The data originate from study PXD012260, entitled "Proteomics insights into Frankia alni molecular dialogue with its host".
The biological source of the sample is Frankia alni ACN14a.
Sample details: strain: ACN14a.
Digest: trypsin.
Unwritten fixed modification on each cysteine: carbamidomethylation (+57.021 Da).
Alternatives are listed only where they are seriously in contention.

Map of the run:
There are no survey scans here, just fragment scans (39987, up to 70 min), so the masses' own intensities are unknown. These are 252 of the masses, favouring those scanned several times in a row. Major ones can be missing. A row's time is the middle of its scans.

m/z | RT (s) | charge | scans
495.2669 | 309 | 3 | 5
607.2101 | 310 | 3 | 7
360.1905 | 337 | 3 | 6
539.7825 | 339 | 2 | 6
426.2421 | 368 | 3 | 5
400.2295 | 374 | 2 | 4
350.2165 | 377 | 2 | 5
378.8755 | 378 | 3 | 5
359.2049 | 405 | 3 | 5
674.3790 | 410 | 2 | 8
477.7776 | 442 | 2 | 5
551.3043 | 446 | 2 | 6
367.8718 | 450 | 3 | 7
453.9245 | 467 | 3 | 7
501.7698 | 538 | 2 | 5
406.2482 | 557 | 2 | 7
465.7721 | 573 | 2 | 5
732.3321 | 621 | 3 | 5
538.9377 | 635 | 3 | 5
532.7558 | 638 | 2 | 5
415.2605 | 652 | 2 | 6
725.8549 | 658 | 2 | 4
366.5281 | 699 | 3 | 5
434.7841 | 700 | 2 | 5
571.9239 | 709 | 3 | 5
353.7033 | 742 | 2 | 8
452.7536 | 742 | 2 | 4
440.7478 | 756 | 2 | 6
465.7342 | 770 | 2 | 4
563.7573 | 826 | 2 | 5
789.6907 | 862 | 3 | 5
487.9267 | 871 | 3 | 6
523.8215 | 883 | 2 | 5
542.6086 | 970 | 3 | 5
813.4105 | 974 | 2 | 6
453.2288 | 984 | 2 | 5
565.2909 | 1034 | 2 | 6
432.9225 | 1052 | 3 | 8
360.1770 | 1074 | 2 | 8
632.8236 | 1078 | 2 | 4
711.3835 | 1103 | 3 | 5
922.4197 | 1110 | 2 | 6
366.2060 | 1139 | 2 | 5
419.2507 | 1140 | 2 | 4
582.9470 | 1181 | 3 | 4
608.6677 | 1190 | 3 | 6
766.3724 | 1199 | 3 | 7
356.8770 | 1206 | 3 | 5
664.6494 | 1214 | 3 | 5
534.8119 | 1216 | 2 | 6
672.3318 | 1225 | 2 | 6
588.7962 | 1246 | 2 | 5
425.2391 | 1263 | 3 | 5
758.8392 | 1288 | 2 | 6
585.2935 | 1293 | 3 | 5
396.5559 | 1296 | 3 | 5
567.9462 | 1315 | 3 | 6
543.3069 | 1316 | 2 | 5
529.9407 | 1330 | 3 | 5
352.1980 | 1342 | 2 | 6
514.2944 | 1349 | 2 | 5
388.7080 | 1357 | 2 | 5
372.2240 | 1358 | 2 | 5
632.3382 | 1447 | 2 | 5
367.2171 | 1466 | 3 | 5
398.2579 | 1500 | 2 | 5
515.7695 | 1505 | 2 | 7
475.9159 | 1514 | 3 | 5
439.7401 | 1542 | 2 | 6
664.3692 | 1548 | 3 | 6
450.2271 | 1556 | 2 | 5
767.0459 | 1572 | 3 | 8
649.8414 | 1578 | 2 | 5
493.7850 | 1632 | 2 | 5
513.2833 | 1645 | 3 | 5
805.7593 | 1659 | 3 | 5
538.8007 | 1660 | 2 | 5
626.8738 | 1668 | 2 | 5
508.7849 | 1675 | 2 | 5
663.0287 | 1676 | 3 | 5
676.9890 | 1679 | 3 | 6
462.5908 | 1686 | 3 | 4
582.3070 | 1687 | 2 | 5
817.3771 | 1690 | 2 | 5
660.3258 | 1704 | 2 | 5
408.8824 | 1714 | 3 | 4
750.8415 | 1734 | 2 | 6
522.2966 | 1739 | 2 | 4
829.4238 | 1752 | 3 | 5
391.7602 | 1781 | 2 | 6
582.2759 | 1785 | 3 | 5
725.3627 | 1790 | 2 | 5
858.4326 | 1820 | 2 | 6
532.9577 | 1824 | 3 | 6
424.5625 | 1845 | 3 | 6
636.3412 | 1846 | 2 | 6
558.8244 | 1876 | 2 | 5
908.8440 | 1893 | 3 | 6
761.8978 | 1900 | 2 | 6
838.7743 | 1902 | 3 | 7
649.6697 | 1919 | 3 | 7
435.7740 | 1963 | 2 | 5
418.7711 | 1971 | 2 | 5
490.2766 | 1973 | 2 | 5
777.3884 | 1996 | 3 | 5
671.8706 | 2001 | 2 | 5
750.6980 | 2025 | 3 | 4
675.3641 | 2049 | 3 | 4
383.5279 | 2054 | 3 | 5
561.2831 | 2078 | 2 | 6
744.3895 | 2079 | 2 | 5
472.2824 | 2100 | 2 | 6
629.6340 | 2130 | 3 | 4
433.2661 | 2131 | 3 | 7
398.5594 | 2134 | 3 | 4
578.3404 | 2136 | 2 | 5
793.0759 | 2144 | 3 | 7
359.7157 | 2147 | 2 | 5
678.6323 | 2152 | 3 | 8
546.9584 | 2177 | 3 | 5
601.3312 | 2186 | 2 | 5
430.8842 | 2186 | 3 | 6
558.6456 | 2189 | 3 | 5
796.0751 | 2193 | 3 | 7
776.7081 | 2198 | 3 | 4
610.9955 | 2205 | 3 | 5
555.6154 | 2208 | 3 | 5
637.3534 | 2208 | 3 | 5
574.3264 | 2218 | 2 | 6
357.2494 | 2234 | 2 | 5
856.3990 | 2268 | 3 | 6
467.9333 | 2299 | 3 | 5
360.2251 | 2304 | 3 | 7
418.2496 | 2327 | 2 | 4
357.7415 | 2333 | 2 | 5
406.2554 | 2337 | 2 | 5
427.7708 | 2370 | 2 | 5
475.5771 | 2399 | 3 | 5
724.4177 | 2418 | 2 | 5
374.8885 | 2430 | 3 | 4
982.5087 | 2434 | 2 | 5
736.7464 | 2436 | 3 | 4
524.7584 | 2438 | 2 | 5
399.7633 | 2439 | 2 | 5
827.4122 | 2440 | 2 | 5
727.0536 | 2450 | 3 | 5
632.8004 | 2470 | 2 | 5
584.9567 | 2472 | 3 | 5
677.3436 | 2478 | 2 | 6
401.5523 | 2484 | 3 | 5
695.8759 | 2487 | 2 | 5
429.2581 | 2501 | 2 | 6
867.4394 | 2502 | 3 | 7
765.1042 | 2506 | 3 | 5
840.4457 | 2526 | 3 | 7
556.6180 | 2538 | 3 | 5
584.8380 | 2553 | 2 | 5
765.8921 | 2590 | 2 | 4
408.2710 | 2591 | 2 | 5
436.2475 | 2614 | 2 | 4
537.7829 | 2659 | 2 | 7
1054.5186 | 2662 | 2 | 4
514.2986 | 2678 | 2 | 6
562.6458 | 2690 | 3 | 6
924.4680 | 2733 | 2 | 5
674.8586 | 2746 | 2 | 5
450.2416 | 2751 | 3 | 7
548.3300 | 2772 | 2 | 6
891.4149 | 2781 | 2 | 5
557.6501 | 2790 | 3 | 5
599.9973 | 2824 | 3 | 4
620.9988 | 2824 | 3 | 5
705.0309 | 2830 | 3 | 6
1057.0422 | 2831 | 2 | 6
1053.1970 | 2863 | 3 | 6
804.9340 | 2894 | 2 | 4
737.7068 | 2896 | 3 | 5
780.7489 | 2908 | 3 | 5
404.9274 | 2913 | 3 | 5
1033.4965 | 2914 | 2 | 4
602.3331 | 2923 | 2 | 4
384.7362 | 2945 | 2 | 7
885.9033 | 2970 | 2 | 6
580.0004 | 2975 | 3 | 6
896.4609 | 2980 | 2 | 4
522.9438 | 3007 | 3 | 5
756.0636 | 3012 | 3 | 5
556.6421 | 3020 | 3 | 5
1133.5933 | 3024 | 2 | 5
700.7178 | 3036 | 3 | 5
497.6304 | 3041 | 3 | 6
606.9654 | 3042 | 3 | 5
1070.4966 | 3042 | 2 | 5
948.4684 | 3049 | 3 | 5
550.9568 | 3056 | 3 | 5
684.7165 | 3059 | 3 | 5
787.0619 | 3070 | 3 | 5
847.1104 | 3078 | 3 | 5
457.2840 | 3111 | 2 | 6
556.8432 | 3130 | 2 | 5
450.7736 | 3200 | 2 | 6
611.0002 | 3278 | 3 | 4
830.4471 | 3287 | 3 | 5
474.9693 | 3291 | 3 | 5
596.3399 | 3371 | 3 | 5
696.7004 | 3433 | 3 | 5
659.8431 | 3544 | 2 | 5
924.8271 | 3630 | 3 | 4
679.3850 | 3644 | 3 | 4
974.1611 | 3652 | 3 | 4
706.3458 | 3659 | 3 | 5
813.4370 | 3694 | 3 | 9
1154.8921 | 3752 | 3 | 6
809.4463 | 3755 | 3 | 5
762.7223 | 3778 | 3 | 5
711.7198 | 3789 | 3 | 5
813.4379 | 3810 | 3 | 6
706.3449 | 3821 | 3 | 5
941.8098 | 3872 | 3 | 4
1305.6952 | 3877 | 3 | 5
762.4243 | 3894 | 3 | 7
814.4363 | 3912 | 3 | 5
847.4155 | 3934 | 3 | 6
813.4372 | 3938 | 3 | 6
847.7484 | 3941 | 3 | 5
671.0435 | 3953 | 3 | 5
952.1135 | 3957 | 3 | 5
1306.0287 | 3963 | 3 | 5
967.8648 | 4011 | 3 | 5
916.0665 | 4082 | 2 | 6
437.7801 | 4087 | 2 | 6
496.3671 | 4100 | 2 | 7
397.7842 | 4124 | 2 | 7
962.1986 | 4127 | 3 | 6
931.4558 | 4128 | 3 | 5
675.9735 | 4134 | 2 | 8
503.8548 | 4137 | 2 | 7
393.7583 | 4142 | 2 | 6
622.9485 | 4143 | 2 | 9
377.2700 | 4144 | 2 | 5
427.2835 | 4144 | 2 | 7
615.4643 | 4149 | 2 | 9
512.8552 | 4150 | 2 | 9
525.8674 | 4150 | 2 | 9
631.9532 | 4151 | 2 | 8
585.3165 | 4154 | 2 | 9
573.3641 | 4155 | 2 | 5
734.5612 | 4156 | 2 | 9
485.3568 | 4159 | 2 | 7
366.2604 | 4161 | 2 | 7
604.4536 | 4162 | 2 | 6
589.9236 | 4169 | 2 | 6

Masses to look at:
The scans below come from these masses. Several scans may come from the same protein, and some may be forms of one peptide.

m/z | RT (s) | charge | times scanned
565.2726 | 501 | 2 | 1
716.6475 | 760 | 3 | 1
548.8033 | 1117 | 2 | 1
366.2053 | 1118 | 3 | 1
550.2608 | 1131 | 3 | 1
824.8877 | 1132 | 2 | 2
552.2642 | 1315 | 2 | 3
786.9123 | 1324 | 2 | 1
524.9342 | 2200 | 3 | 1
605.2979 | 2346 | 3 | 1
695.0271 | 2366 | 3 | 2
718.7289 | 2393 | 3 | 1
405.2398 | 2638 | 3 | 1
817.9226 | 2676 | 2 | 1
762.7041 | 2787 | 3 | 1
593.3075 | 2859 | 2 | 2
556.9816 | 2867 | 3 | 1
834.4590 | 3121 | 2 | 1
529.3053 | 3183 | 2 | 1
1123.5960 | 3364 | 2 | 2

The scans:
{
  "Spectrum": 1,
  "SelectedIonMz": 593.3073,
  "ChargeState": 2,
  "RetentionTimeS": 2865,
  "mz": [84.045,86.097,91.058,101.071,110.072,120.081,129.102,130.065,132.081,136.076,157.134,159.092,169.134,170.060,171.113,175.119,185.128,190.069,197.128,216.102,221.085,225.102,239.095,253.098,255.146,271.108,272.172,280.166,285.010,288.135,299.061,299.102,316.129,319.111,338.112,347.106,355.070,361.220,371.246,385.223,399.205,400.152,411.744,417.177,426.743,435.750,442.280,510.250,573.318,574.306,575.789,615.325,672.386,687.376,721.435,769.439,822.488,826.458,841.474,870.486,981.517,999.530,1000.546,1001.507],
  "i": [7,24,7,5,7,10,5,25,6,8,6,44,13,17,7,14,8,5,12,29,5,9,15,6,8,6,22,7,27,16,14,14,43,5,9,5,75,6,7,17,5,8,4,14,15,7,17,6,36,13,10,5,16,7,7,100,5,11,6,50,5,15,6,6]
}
Plausible peptides: {"WETPVMAVPR": "confident"}
Source protein: Camphor 5-monooxygenase (P450cam) (FRAAL3826, Q0RJ44)
Marked peaks: 175.119 y1+, 272.172 y2+, 442.280 y4+, 573.318 y5+, 672.386 y6+, 769.439 y7+, 385.223 y7++, 870.486 y8+, 435.750 y8++, 999.530 y9+, 316.129 b2+, 417.177 b3+, 255.146 y2-NH3+, 426.743 y8-H2O++, 981.517 y9-H2O+, 288.135 a2+, 169.134 internal-PV-CO, 171.113 internal-AV, 197.128 internal-PV, 399.205 internal-PVMA, 84.045 Imm-E-H2O, 159.092 Imm-W

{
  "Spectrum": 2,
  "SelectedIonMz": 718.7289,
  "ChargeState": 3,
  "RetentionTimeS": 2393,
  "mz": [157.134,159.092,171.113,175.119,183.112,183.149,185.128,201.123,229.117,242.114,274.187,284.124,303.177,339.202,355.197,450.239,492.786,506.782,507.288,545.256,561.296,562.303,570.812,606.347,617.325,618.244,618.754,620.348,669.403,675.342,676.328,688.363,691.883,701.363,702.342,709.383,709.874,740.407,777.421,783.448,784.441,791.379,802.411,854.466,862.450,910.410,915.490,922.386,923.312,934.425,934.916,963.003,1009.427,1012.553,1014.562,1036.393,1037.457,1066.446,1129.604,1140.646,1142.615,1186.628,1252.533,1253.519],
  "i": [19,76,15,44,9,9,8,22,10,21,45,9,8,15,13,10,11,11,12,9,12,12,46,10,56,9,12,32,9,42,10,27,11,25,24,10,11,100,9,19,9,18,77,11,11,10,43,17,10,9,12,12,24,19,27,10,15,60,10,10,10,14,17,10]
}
Plausible peptides: {"KDSRFPAPLQVINAPTGSGAK": "fairly confident"}
Source protein: Helix-turn-helix domain-containing protein (FRAAL6400, Q0RC07)
Marked peaks: 617.325 y7+, 688.363 y8+, 915.490 y10+, 1014.562 y11+, 1142.615 y12+, 450.239 b8++, 1012.553 b9+, 506.782 b9++, 570.812 b10++, 620.348 b11++, 201.123 y2-NH3+, 562.303 b10-NH3++, 339.202 internal-PLQ, 507.288 b9++ 13C
Further peaks fit a co-eluting peptide: ALWGSMDDQNATK [z=2] - 185.128 b2+, 561.296 y5+, 676.328 y6+, 1009.427 y9+, 1066.446 y10+, 1252.533 y11+

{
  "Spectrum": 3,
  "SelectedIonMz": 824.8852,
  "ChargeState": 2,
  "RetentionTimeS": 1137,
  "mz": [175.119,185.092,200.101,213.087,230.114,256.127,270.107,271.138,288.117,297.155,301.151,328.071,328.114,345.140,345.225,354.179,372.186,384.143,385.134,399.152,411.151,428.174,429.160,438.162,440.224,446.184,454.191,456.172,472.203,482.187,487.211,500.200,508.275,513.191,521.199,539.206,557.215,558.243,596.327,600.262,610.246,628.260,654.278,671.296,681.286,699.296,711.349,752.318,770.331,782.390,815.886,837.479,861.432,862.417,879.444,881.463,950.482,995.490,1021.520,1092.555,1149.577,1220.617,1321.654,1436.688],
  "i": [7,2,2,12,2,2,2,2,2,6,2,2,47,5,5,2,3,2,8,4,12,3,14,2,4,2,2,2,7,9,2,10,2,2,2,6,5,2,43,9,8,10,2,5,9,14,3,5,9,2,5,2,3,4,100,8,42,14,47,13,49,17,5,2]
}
Plausible peptides: {"PDDTAGAAAPADGGHGLR": "confident"}
Source protein: Camphor 5-monooxygenase (P450cam) (FRAAL3826, Q0RJ44)
Marked peaks: 175.119 y1+, 345.225 y3+, 596.327 y6+, 711.349 y7+, 782.390 y8+, 879.444 y9+, 440.224 y9++, 950.482 y10+, 1021.520 y11+, 1092.555 y12+, 1149.577 y13+, 1220.617 y14+, 1321.654 y15+, 1436.688 y16+, 213.087 b2+, 328.114 b3+, 429.160 b4+, 500.200 b5+, 557.215 b6+, 628.260 b7+, 699.296 b8+, 770.331 b9+, 681.286 b16++, 861.432 y9-H2O+, 862.417 y9-NH3+, 411.151 b4-H2O+, 482.187 b5-H2O+, 539.206 b6-H2O+, 610.246 b7-H2O+, 752.318 b9-H2O+, 185.092 a2+, 472.203 a5+, 600.262 a7+, 671.296 a8+, 815.886 p-H2O++, 200.101 internal-AGA, 230.114 internal-TAG, 270.107 internal-DTA-H2O, 271.138 internal-AGAA, 288.117 internal-DTA, 301.151 internal-TAGA, 345.140 internal-DTAG

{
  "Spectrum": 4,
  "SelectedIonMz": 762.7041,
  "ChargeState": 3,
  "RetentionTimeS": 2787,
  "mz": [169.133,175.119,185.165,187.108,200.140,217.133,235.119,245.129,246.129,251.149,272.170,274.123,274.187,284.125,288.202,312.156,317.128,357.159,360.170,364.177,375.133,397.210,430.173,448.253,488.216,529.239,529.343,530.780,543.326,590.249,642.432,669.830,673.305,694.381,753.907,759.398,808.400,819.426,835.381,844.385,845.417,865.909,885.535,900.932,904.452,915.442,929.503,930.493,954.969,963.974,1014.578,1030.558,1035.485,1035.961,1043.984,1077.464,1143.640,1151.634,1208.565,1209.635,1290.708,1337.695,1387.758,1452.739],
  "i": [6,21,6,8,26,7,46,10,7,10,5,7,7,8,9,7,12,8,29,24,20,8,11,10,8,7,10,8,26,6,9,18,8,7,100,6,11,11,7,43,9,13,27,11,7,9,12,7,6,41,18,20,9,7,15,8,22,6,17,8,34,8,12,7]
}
Plausible peptides: {"AKCPVDYDEGHEGWIQILR": "confident"}
Source protein: Camphor 5-monooxygenase (P450cam) (FRAAL3826, Q0RJ44)
Marked peaks: 175.119 y1+, 288.202 y2+, 529.343 y4+, 642.432 y5+, 885.535 y7+, 1014.578 y8+, 1151.634 y9+, 1337.695 y11+, 1452.739 y12+, 808.400 y13++, 865.909 y14++, 915.442 y15++, 963.974 y16++, 1043.984 y17++, 200.140 b2+, 360.170 b3+, 954.969 y16-H2O++, 1035.485 y17-NH3++, 312.156 internal-PVD, 357.159 internal-CPV, 590.249 internal-PVDYD

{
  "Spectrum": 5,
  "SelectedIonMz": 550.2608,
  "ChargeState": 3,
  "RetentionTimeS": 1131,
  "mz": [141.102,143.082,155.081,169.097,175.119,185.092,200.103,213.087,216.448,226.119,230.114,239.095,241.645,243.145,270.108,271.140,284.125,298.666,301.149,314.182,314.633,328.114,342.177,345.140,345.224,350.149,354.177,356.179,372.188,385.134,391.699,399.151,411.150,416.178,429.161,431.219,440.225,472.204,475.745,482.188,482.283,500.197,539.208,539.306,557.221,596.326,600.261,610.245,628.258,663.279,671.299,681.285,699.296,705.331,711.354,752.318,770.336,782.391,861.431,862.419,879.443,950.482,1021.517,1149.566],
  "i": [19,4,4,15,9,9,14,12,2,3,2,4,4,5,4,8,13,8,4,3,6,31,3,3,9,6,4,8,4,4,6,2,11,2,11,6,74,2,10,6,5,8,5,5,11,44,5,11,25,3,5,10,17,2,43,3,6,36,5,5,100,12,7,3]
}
The same neutral mass as scan 3, at another charge and at about the same time. The peaks in common include that scan's y6+, y7+, y8+, y9+, y9++, y10+, y11+ and y13+.
Plausible peptides: {"PDDTAGAAAPADGGHGLR": "confident"}
Source protein: Camphor 5-monooxygenase (P450cam) (FRAAL3826, Q0RJ44)
Marked peaks: 175.119 y1+, 345.224 y3+, 482.283 y4+, 241.645 y4++, 539.306 y5+, 596.326 y6+, 298.666 y6++, 711.354 y7+, 356.179 y7++, 782.391 y8+, 391.699 y8++, 879.443 y9+, 440.225 y9++, 950.482 y10+, 475.745 y10++, 1021.517 y11+, 1149.566 y13+, 213.087 b2+, 328.114 b3+, 429.161 b4+, 500.197 b5+, 557.221 b6+, 628.258 b7+, 699.296 b8+, 770.336 b9+, 681.285 b16++, 861.431 y9-H2O+, 862.419 y9-NH3+, 431.219 y9-H2O++, 411.150 b4-H2O+, 482.188 b5-H2O+, 539.208 b6-H2O+, 610.245 b7-H2O+, 752.318 b9-H2O+, 185.092 a2+, 472.204 a5+, 600.261 a7+, 671.299 a8+, 141.102 internal-AP-CO, 143.082 internal-AA, 169.097 internal-AP, 200.103 internal-AGA, 230.114 internal-TAG, 271.140 internal-AGAA, 284.125 internal-PAD, 301.149 internal-TAGA, 345.140 internal-DTAG

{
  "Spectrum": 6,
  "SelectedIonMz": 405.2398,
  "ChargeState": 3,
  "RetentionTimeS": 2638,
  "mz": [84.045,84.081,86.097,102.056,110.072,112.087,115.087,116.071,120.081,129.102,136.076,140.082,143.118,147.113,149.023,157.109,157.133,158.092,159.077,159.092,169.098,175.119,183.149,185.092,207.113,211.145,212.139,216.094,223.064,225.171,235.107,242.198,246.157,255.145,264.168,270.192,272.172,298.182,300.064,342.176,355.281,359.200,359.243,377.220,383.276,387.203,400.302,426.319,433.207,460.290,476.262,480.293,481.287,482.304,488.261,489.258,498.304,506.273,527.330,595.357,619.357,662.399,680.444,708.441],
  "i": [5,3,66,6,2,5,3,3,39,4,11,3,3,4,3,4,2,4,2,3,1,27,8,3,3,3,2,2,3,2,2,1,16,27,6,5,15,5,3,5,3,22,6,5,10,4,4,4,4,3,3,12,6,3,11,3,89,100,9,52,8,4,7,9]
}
Plausible peptides: {"RILDPLFSPR": "confident"}
Source protein: Camphor 5-monooxygenase (P450cam) (FRAAL3826, Q0RJ44)
Marked peaks: 175.119 y1+, 272.172 y2+, 359.200 y3+, 506.273 y4+, 619.357 y5+, 270.192 b2+, 383.276 b3+, 498.304 b4+, 595.357 b5+, 298.182 b5++, 708.441 b6+, 157.109 y1-H2O+, 158.092 y1-NH3+, 255.145 y2-NH3+, 342.176 y3-NH3+, 488.261 y4-H2O+, 480.293 b4-H2O+, 242.198 a2+, 355.281 a3+, 680.444 a6+, 183.149 internal-PL-CO, 185.092 internal-SP, 207.113 internal-FS-CO, 211.145 internal-PL, 235.107 internal-FS, 86.097 Imm-L/I, 112.087 Imm-R-NH3, 120.081 Imm-F

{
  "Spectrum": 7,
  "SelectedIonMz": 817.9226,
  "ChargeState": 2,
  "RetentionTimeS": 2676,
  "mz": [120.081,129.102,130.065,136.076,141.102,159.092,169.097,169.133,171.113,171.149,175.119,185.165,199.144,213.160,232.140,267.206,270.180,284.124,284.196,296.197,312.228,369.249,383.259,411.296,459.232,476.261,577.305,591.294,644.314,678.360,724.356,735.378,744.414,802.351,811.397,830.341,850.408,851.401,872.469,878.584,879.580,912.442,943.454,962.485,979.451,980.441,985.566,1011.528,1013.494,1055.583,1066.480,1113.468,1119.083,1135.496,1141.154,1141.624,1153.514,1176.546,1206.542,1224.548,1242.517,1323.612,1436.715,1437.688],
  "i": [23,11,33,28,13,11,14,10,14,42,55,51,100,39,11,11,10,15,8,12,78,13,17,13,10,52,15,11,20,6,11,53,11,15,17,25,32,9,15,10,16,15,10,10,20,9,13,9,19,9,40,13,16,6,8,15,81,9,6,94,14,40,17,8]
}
Plausible peptides: {"VVIVASSEDGTTPFGR": "confident"}
Source protein: Stress protein (FRAAL5635, Q0RE44)
Marked peaks: 175.119 y1+, 232.140 y2+, 476.261 y4+, 577.305 y5+, 678.360 y6+, 735.378 y7+, 850.408 y8+, 979.451 y9+, 1066.480 y10+, 1153.514 y11+, 1224.548 y12+, 1323.612 y13+, 1436.715 y14+, 199.144 b2+, 312.228 b3+, 411.296 b4+, 459.232 y4-NH3+, 1135.496 y11-H2O+, 1206.542 y12-H2O+, 171.149 a2+, 171.113 internal-VA, 185.165 internal-VI-CO, 213.160 internal-VI, 284.196 internal-IVA, 120.081 Imm-F

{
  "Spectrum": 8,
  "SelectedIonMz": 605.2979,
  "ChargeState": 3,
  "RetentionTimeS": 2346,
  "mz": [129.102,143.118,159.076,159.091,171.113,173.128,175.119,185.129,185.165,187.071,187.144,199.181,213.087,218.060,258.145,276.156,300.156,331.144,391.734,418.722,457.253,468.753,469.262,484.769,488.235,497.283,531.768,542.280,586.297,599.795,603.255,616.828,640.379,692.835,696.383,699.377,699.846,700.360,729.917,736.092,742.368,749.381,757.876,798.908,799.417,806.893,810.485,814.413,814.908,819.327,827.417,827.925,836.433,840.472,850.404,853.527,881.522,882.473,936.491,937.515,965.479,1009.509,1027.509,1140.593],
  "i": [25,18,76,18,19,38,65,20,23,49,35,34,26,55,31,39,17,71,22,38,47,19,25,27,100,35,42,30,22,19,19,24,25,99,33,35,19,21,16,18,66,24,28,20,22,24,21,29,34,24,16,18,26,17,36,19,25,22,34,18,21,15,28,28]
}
Plausible peptides: {"DALIRPESLTDDPDEK": "fairly confident", "CGLVWDDADRSVPPAR": "doubtful"}
Source protein: Camphor 5-monooxygenase (P450cam) (FRAAL3826, Q0RJ44)
Marked peaks, taking the likeliest candidate: 276.156 y2+, 488.235 y4+, 603.255 y5+, 819.327 y7+, 757.876 y13++, 814.413 y14++, 187.071 b2+, 300.156 b3+, 882.473 b8+, 129.102 y1-H2O+, 258.145 y2-H2O+, 159.076 a2+, 814.908 y14++ 13C

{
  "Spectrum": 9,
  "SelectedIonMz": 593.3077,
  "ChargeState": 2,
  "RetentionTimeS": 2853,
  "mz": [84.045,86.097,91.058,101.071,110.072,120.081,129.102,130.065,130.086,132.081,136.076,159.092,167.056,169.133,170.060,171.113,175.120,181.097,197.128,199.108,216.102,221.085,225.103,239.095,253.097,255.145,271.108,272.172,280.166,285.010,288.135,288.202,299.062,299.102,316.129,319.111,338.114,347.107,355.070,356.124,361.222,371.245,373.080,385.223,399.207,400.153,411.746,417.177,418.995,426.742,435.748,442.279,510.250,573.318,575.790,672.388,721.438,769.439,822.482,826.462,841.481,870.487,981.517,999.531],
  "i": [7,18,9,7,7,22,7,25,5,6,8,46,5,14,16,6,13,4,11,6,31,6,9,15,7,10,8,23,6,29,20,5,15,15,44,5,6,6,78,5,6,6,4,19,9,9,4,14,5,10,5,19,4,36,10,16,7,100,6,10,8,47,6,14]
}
Same precursor as scan 1 and at about the same time. Shared peaks include that scan's y4+, y5+, y6+, y7+, y7++, y8+, y8++ and y9+.
Plausible peptides: {"WETPVMAVPR": "confident"}
Source protein: Camphor 5-monooxygenase (P450cam) (FRAAL3826, Q0RJ44)
Marked peaks: 175.120 y1+, 272.172 y2+, 371.245 y3+, 442.279 y4+, 573.318 y5+, 672.388 y6+, 769.439 y7+, 385.223 y7++, 870.487 y8+, 435.748 y8++, 999.531 y9+, 316.129 b2+, 417.177 b3+, 255.145 y2-NH3+, 426.742 y8-H2O++, 981.517 y9-H2O+, 288.135 a2+, 169.133 internal-PV-CO, 171.113 internal-AV, 181.097 internal-TP-H2O, 197.128 internal-PV, 199.108 internal-TP, 399.207 internal-PVMA, 84.045 Imm-E-H2O, 159.092 Imm-W

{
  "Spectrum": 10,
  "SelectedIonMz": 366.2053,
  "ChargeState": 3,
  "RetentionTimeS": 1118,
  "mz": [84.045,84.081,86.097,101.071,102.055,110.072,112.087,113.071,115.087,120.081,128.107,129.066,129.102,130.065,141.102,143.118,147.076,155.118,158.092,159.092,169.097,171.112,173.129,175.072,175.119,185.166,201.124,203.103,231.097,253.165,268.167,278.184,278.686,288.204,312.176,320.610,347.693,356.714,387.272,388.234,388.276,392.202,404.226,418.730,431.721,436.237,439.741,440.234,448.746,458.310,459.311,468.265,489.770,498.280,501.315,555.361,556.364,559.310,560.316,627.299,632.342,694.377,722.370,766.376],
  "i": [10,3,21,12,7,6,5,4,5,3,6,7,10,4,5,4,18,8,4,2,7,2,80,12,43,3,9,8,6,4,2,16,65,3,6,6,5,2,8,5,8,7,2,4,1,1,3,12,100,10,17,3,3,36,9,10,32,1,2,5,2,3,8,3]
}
Plausible peptides: {"TVLREWHR": "confident"}
Source protein: Camphor 5-monooxygenase (P450cam) (FRAAL3826, Q0RJ44)
Marked peaks: 175.119 y1+, 312.176 y2+, 627.299 y4+, 392.202 y5++, 448.746 y6++, 498.280 y7++, 201.124 b2+, 158.092 y1-NH3+, 766.376 y5-NH3+, 439.741 y6-H2O++, 440.234 y6-NH3++, 489.770 y7-NH3++, 173.129 a2+, 84.045 Imm-E-H2O, 86.097 Imm-L/I, 102.055 Imm-E, 110.072 Imm-H, 112.087 Imm-R-NH3, 159.092 Imm-W

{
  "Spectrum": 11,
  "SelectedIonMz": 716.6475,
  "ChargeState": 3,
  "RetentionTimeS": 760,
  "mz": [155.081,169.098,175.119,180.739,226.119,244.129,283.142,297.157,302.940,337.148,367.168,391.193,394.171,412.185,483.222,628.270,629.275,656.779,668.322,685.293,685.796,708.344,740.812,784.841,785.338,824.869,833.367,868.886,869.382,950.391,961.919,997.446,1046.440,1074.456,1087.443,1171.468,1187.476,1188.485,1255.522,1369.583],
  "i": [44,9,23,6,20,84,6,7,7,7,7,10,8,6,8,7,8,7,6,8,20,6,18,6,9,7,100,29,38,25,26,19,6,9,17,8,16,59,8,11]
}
Plausible peptides: {"GPAGEAPAQGGPAHDGGTGGDSER": "confident"}
Source protein: PSP1 C-terminal domain-containing protein (FRAAL6582, Q0RBI1)
Marked peaks: 175.119 y1+, 391.193 y3+, 950.391 y10+, 1087.443 y11+, 1255.522 y13+, 628.270 y13++, 656.779 y14++, 1369.583 y15+, 685.293 y15++, 784.841 y17++, 833.367 y18++, 868.886 y19++, 961.919 y21++, 997.446 y22++, 155.081 b2+, 226.119 b3+, 283.142 b4+, 412.185 b5+, 483.222 b6+, 740.812 y16-NH3++, 394.171 b5-H2O+, 169.098 internal-PA, 297.157 internal-PAQ, 785.338 y17++ 13C, 869.382 y19++ 13C

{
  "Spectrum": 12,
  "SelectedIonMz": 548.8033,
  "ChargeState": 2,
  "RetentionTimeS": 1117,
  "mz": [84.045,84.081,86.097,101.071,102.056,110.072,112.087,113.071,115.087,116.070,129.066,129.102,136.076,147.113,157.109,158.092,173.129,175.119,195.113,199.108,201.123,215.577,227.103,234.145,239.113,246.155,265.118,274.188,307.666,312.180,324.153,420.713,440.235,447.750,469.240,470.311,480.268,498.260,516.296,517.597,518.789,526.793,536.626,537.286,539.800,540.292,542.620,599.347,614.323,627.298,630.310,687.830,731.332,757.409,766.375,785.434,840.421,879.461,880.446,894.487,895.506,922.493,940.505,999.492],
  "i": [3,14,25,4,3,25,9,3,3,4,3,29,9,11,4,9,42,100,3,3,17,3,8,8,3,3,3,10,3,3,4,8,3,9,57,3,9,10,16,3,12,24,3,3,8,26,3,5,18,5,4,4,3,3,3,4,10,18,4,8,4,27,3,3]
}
The same neutral mass as scan 10, at another charge and at about the same time. Recurring here: that scan's b2+, y1+, y2+ and y4+.
Plausible peptides: {"TVLREWHR": "confident"}
Source protein: Camphor 5-monooxygenase (P450cam) (FRAAL3826, Q0RJ44)
Marked peaks: 175.119 y1+, 312.180 y2+, 498.260 y3+, 627.298 y4+, 201.123 b2+, 470.311 b4+, 599.347 b5+, 785.434 b6+, 922.493 b7+, 157.109 y1-H2O+, 158.092 y1-NH3+, 766.375 y5-NH3+, 879.461 y6-NH3+, 440.235 y6-NH3++, 173.129 a2+, 539.800 p-H2O++, 540.292 p-NH3++, 84.045 Imm-E-H2O, 86.097 Imm-L/I, 102.056 Imm-E, 110.072 Imm-H, 112.087 Imm-R-NH3

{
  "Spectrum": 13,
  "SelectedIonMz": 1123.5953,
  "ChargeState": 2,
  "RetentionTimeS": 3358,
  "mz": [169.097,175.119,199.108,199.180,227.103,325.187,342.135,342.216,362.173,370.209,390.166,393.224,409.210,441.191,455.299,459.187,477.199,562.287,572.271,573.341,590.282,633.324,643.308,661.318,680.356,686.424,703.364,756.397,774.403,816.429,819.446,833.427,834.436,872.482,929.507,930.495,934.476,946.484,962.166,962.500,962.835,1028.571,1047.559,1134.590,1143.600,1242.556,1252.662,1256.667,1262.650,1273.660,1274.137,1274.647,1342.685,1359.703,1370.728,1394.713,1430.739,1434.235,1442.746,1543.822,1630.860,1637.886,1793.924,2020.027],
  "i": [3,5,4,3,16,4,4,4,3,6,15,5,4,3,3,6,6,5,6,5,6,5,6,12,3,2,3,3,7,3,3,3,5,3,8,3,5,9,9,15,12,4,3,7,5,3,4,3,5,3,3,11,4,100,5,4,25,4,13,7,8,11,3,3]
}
Plausible peptides: {"LIPEYSLAPGASITWNGSTLR": "confident"}
Source protein: Camphor 5-monooxygenase (P450cam) (FRAAL3826, Q0RJ44)
Marked peaks: 175.119 y1+, 833.427 y7+, 934.476 y8+, 1047.559 y9+, 1134.590 y10+, 1262.650 y12+, 1359.703 y13+, 680.356 y13++, 1430.739 y14+, 1543.822 y15+, 1630.860 y16+, 1793.924 y17+, 2020.027 y19+, 703.364 b6+, 1342.685 y13-NH3+, 199.180 a2+, 390.166 internal-PEY, 477.199 internal-PEYS, 590.282 internal-PEYSL, 661.318 internal-PEYSLA

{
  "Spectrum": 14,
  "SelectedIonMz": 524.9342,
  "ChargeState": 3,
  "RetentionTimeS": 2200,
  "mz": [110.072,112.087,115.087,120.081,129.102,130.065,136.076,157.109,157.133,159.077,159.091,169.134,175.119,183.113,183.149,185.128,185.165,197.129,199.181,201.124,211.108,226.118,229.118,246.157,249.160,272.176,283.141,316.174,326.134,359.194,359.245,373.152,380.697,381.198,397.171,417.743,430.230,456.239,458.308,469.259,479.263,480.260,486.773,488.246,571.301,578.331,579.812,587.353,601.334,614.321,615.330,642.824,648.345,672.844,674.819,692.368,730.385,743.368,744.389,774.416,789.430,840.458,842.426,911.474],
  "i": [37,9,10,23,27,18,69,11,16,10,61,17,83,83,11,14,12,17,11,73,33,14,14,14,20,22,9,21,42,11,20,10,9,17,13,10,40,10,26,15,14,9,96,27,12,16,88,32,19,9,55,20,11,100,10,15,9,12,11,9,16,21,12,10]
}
Plausible peptides: {"EVDAWIVEHYRR": "confident"}
Source protein: Helix-turn-helix domain-containing protein (FRAAL6400, Q0RC07)
Marked peaks: 175.119 y1+, 316.174 y4++, 380.697 y5++, 430.230 y6++, 486.773 y7++, 579.812 y8++, 615.330 y9++, 672.844 y10++, 229.118 b2+, 157.109 y1-H2O+, 614.321 y4-NH3+, 842.426 y6-NH3+, 571.301 y8-NH3++, 211.108 b2-H2O+, 326.134 b3-H2O+, 397.171 b4-H2O+, 201.124 a2+, 373.152 internal-DAW, 479.263 internal-IVEH, 110.072 Imm-H, 112.087 Imm-R-NH3, 136.076 Imm-Y, 159.091 Imm-W

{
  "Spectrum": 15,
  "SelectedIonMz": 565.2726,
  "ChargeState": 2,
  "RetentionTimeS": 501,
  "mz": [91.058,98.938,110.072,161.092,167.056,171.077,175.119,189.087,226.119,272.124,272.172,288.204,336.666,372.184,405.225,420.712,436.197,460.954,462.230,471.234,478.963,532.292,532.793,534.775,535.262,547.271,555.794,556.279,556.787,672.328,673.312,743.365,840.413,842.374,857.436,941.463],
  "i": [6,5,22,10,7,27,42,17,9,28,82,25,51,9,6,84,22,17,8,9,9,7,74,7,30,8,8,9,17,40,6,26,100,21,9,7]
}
Plausible peptides: {"STTPAHVTCR": "confident"}
Source protein: Uncharacterized protein (FRAAL6189, Q0RCL2)
Marked peaks: 175.119 y1+, 436.197 y3+, 535.262 y4+, 672.328 y5+, 336.666 y5++, 743.365 y6+, 372.184 y6++, 840.413 y7+, 420.712 y7++, 941.463 y8+, 471.234 y8++, 189.087 b2+, 462.230 y8-H2O++, 171.077 b2-H2O+, 272.124 b3-H2O+, 161.092 a2+, 405.225 internal-PAHV, 110.072 Imm-H

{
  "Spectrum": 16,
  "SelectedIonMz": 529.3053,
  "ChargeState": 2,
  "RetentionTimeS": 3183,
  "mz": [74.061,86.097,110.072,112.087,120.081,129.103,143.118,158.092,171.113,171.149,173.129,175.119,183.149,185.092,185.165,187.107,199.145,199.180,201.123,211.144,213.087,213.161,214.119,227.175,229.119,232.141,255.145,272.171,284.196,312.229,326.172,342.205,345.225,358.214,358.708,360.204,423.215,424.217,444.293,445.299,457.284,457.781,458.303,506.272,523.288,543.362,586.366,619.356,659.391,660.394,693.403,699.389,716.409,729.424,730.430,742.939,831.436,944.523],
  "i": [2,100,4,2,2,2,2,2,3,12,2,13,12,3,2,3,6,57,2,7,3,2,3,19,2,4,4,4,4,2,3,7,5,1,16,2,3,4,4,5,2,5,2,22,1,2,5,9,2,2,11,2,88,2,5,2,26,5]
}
Relative to scan 6, the neutral mass is about 156.10 Da lighter. Shared peaks include that scan's y1+, y2+, y4+ and y5+. Moved by the same mass: scan 6's b3+ to 227.175 (b2+ here), b4+ to 342.205 (b3+ here).
Plausible peptides: {"ILDPLFSPR": "confident"}
Source protein: Camphor 5-monooxygenase (P450cam) (FRAAL3826, Q0RJ44)
Marked peaks: 175.119 y1+, 272.171 y2+, 506.272 y4+, 619.356 y5+, 716.409 y6+, 358.708 y6++, 831.436 y7+, 944.523 y8+, 227.175 b2+, 342.205 b3+, 158.092 y1-NH3+, 255.145 y2-NH3+, 699.389 y6-NH3+, 199.180 a2+, 183.149 internal-PL-CO, 185.092 internal-SP, 201.123 internal-LD-CO, 211.144 internal-PL, 213.087 internal-DP, 229.119 internal-LD, 326.172 internal-LDP, 358.214 internal-PLF, 86.097 Imm-L/I, 112.087 Imm-R-NH3, 120.081 Imm-F

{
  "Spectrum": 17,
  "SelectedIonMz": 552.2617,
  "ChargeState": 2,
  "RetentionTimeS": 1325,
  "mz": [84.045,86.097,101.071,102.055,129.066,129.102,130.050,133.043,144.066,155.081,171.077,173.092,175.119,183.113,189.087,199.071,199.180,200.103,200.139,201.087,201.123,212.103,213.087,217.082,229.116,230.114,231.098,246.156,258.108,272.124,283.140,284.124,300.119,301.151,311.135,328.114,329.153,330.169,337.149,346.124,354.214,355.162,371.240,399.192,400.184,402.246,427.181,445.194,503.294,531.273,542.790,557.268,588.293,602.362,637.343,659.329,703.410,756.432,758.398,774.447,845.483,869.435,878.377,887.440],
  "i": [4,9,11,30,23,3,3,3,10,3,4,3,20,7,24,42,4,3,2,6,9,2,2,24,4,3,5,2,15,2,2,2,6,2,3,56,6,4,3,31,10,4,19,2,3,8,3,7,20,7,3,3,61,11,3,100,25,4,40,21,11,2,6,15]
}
Plausible peptides: {"DTEVAGCPVR": "confident"}
Source protein: Camphor 5-monooxygenase (P450cam) (FRAAL3826, Q0RJ44)
Marked peaks: 175.119 y1+, 371.240 y3+, 531.273 y4+, 588.293 y5+, 659.329 y6+, 330.169 y6++, 758.398 y7+, 887.440 y8+, 217.082 b2+, 346.124 b3+, 445.194 b4+, 354.214 y3-NH3+, 869.435 y8-H2O+, 199.071 b2-H2O+, 328.114 b3-H2O+, 427.181 b4-H2O+, 189.087 a2+, 101.071 internal-AG-CO, 129.066 internal-AG, 213.087 internal-TE-H2O, 231.098 internal-TE, 84.045 Imm-E-H2O, 102.055 Imm-E, 133.043 Imm-C(cam)

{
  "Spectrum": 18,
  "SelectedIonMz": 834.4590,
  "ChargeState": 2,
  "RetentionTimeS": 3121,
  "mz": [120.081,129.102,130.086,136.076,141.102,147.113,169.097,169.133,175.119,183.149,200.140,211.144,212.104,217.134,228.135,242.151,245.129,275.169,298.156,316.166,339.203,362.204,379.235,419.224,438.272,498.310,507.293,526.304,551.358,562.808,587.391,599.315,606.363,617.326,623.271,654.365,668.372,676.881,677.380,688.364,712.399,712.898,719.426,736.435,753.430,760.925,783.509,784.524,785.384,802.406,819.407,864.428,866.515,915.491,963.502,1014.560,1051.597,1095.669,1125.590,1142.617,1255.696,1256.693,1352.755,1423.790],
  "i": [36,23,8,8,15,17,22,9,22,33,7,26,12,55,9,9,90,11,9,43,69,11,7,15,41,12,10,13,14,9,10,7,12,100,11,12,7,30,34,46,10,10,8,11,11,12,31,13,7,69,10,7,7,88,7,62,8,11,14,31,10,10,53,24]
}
Against scan 2, the neutral mass is about 486.26 Da lighter. The peaks in common include that scan's y7+, y8+, y10+, y11+ and y12+. Moved by the same mass: that scan's b9+ to 526.304 (b5+ here).
Plausible peptides: {"FPAPLQVINAPTGSGAK": "confident"}
Source protein: Helix-turn-helix domain-containing protein (FRAAL6400, Q0RC07)
Marked peaks: 147.113 y1+, 275.169 y3+, 362.204 y4+, 419.224 y5+, 617.326 y7+, 688.364 y8+, 802.406 y9+, 915.491 y10+, 1014.560 y11+, 1142.617 y12+, 1255.696 y13+, 1352.755 y14+, 676.881 y14++, 1423.790 y15+, 712.399 y15++, 760.925 y16++, 245.129 b2+, 316.166 b3+, 526.304 b5+, 654.365 b6+, 753.430 b7+, 866.515 b8+, 1051.597 b10+, 129.102 y1-H2O+, 130.086 y1-NH3+, 200.140 y2-H2O+, 599.315 y7-H2O+, 785.384 y9-NH3+, 1125.590 y12-NH3+, 562.808 y12-H2O++, 668.372 y14-NH3++, 298.156 b3-H2O+, 217.134 a2+, 498.310 a5+, 141.102 internal-PA-CO, 169.097 internal-PA, 183.149 internal-PL-CO, 211.144 internal-PL, 228.135 internal-QV, 242.151 internal-LQ, 339.203 internal-PLQ, 379.235 internal-PAPL, 438.272 internal-PLQV, 507.293 internal-PAPLQ, 551.358 internal-PLQVI, 606.363 internal-PAPLQV, 120.081 Imm-F, 677.380 y14++ 13C, 712.898 y15++ 13C, 1256.693 y13+ 13C

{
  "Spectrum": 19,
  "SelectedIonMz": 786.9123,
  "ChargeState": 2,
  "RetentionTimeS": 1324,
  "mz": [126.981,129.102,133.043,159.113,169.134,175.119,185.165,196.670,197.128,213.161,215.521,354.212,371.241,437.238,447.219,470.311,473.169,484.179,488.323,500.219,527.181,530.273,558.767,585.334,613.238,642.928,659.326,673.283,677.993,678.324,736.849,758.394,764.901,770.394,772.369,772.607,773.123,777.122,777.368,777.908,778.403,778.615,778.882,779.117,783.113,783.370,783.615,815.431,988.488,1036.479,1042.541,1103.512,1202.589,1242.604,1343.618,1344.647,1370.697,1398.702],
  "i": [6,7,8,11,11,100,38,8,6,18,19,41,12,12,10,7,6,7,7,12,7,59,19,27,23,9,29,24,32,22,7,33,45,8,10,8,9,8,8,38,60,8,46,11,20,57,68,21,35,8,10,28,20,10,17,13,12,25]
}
Against scan 17, the neutral mass is about 469.30 Da heavier. Shared peaks include that scan's y1+, y3+, y6+ and y7+. Moved by the same mass: that scan's b3+ to 815.431 (b7+ here).
Plausible peptides: {"IVTRDTEVAGCPVR": "confident"}
Source protein: Camphor 5-monooxygenase (P450cam) (FRAAL3826, Q0RJ44)
Marked peaks: 175.119 y1+, 371.241 y3+, 659.326 y6+, 758.394 y7+, 988.488 y9+, 1103.512 y10+, 213.161 b2+, 470.311 b4+, 585.334 b5+, 815.431 b7+, 1042.541 b10+, 1202.589 b11+, 1398.702 b13+, 354.212 y3-NH3+, 1242.604 y11-NH3+, 1343.618 y12-NH3+, 185.165 a2+, 777.908 p-H2O++, 778.403 p-NH3++, 169.134 internal-PV-CO, 197.128 internal-PV, 133.043 Imm-C(cam)

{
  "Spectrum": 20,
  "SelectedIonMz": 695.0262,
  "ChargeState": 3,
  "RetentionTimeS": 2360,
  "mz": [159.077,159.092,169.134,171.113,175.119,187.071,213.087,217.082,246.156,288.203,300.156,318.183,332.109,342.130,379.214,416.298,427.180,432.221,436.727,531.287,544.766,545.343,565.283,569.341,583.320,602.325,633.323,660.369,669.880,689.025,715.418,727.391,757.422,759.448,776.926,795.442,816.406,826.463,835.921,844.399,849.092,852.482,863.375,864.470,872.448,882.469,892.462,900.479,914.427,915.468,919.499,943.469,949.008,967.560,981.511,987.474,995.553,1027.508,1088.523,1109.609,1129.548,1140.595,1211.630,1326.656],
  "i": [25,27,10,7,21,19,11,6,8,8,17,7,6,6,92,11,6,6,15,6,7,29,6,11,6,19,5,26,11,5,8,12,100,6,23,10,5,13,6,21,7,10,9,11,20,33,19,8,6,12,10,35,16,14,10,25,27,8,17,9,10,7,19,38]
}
Against scan 8, this peptide measures about 269.18 Da heavier. Recurring here: scan 8's b2+, b3+ and b8+. Shifted by that mass, divided by the ion's charge: that scan's y2+ to 545.343 (y4+ here), y4+ to 757.422 (y6+ here), y5+ to 872.448 (y7+ here), y7+ to 1088.523 (y9+ here), y13++ to 892.462 (y15++ here).
Plausible peptides: {"DALIRPESLTDDPDEKLR": "confident"}
Source protein: Camphor 5-monooxygenase (P450cam) (FRAAL3826, Q0RJ44)
Marked peaks: 175.119 y1+, 288.203 y2+, 416.298 y3+, 545.343 y4+, 660.369 y5+, 757.422 y6+, 379.214 y6++, 872.448 y7+, 436.727 y7++, 987.474 y8+, 1088.523 y9+, 544.766 y9++, 835.921 y14++, 892.462 y15++, 949.008 y16++, 187.071 b2+, 300.156 b3+, 569.341 b5+, 795.442 b7+, 882.469 b8+, 995.553 b9+, 1211.630 b11+, 1326.656 b12+, 159.077 a2+, 967.560 a9+, 689.025 p-H2O+++, 213.087 internal-DP, 217.082 internal-ES, 332.109 internal-TDD, 342.130 internal-PDE

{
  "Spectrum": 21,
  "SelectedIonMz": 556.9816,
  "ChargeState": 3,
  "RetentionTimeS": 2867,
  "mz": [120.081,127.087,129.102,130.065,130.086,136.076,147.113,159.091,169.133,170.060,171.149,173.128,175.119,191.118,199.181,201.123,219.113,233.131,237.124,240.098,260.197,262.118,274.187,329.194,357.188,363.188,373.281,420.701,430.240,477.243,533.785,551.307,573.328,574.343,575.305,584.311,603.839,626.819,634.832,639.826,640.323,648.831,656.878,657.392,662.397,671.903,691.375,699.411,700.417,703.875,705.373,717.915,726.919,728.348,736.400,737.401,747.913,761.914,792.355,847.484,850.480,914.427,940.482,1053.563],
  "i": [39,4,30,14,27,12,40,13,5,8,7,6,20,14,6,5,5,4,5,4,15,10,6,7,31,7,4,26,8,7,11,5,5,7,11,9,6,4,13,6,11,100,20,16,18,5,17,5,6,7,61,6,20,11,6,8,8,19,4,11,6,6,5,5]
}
Plausible peptides: {"RAEPRDDLITELLK": "confident"}
Source protein: Camphor 5-monooxygenase (P450cam) (FRAAL3826, Q0RJ44)
Marked peaks: 147.113 y1+, 260.197 y2+, 373.281 y3+, 656.878 y11++, 357.188 b3+, 363.188 b6++, 420.701 b7++, 477.243 b8++, 533.785 b9++, 584.311 b10++, 648.831 b11++, 705.373 b12++, 761.914 b13++, 129.102 y1-H2O+, 130.086 y1-NH3+, 747.913 y13-H2O++, 219.113 b4-NH3++, 575.305 b10-H2O++, 639.826 b11-H2O++, 640.323 b11-NH3++, 329.194 a3+, 551.307 p-NH3+++

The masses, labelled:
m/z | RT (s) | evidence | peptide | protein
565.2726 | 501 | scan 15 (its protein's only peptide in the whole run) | STTPAHVTCR | Uncharacterized protein (Q0RCL2) (rests on one peptide)
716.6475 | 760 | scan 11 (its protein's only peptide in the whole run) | GPAGEAPAQGGPAHDGGTGGDSER | PSP1 C-terminal domain-containing protein (Q0RBI1) (rests on one peptide)
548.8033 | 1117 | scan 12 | TVLREWHR | Camphor 5-monooxygenase (P450cam) (Q0RJ44)
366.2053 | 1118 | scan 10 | TVLREWHR | Camphor 5-monooxygenase (P450cam) (Q0RJ44)
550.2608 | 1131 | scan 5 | PDDTAGAAAPADGGHGLR | Camphor 5-monooxygenase (P450cam) (Q0RJ44)
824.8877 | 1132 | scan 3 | PDDTAGAAAPADGGHGLR | Camphor 5-monooxygenase (P450cam) (Q0RJ44)
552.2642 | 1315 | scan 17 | DTEVAGCPVR | Camphor 5-monooxygenase (P450cam) (Q0RJ44)
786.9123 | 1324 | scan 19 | IVTRDTEVAGCPVR | Camphor 5-monooxygenase (P450cam) (Q0RJ44)
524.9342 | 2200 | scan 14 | EVDAWIVEHYRR | Helix-turn-helix domain-containing protein (Q0RC07)
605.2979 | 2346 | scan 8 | DALIRPESLTDDPDEK | Camphor 5-monooxygenase (P450cam) (Q0RJ44)
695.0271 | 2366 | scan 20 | DALIRPESLTDDPDEKLR | Camphor 5-monooxygenase (P450cam) (Q0RJ44)
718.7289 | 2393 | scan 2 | KDSRFPAPLQVINAPTGSGAK | Helix-turn-helix domain-containing protein (Q0RC07)
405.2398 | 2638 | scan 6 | RILDPLFSPR | Camphor 5-monooxygenase (P450cam) (Q0RJ44)
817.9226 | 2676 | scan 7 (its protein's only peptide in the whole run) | VVIVASSEDGTTPFGR | Stress protein (Q0RE44) (rests on one peptide)
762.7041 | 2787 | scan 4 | AKCPVDYDEGHEGWIQILR | Camphor 5-monooxygenase (P450cam) (Q0RJ44)
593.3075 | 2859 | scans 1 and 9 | WETPVMAVPR | Camphor 5-monooxygenase (P450cam) (Q0RJ44)
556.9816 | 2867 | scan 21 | RAEPRDDLITELLK | Camphor 5-monooxygenase (P450cam) (Q0RJ44)
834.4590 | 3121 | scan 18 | FPAPLQVINAPTGSGAK | Helix-turn-helix domain-containing protein (Q0RC07)
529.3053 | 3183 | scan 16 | ILDPLFSPR | Camphor 5-monooxygenase (P450cam) (Q0RJ44)
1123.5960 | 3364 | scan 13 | LIPEYSLAPGASITWNGSTLR | Camphor 5-monooxygenase (P450cam) (Q0RJ44)

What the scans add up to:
- Scans 1, 3, 4, 5, 6, 8, 9, 10, 12, 13, 16, 17, 19, 20 and 21: 12 peptides of Camphor 5-monooxygenase (P450cam) (FRAAL3826, Q0RJ44). These scans cover residues 2-19, 45-63, 106-115, 175-192, 213-226, 292-315 and 371-399 of its 415 residues.
- Scans 2, 14 and 18: 3 peptides of Helix-turn-helix domain-containing protein (FRAAL6400, Q0RC07). These scans cover residues 24-44 and 53-64 of its 67 residues.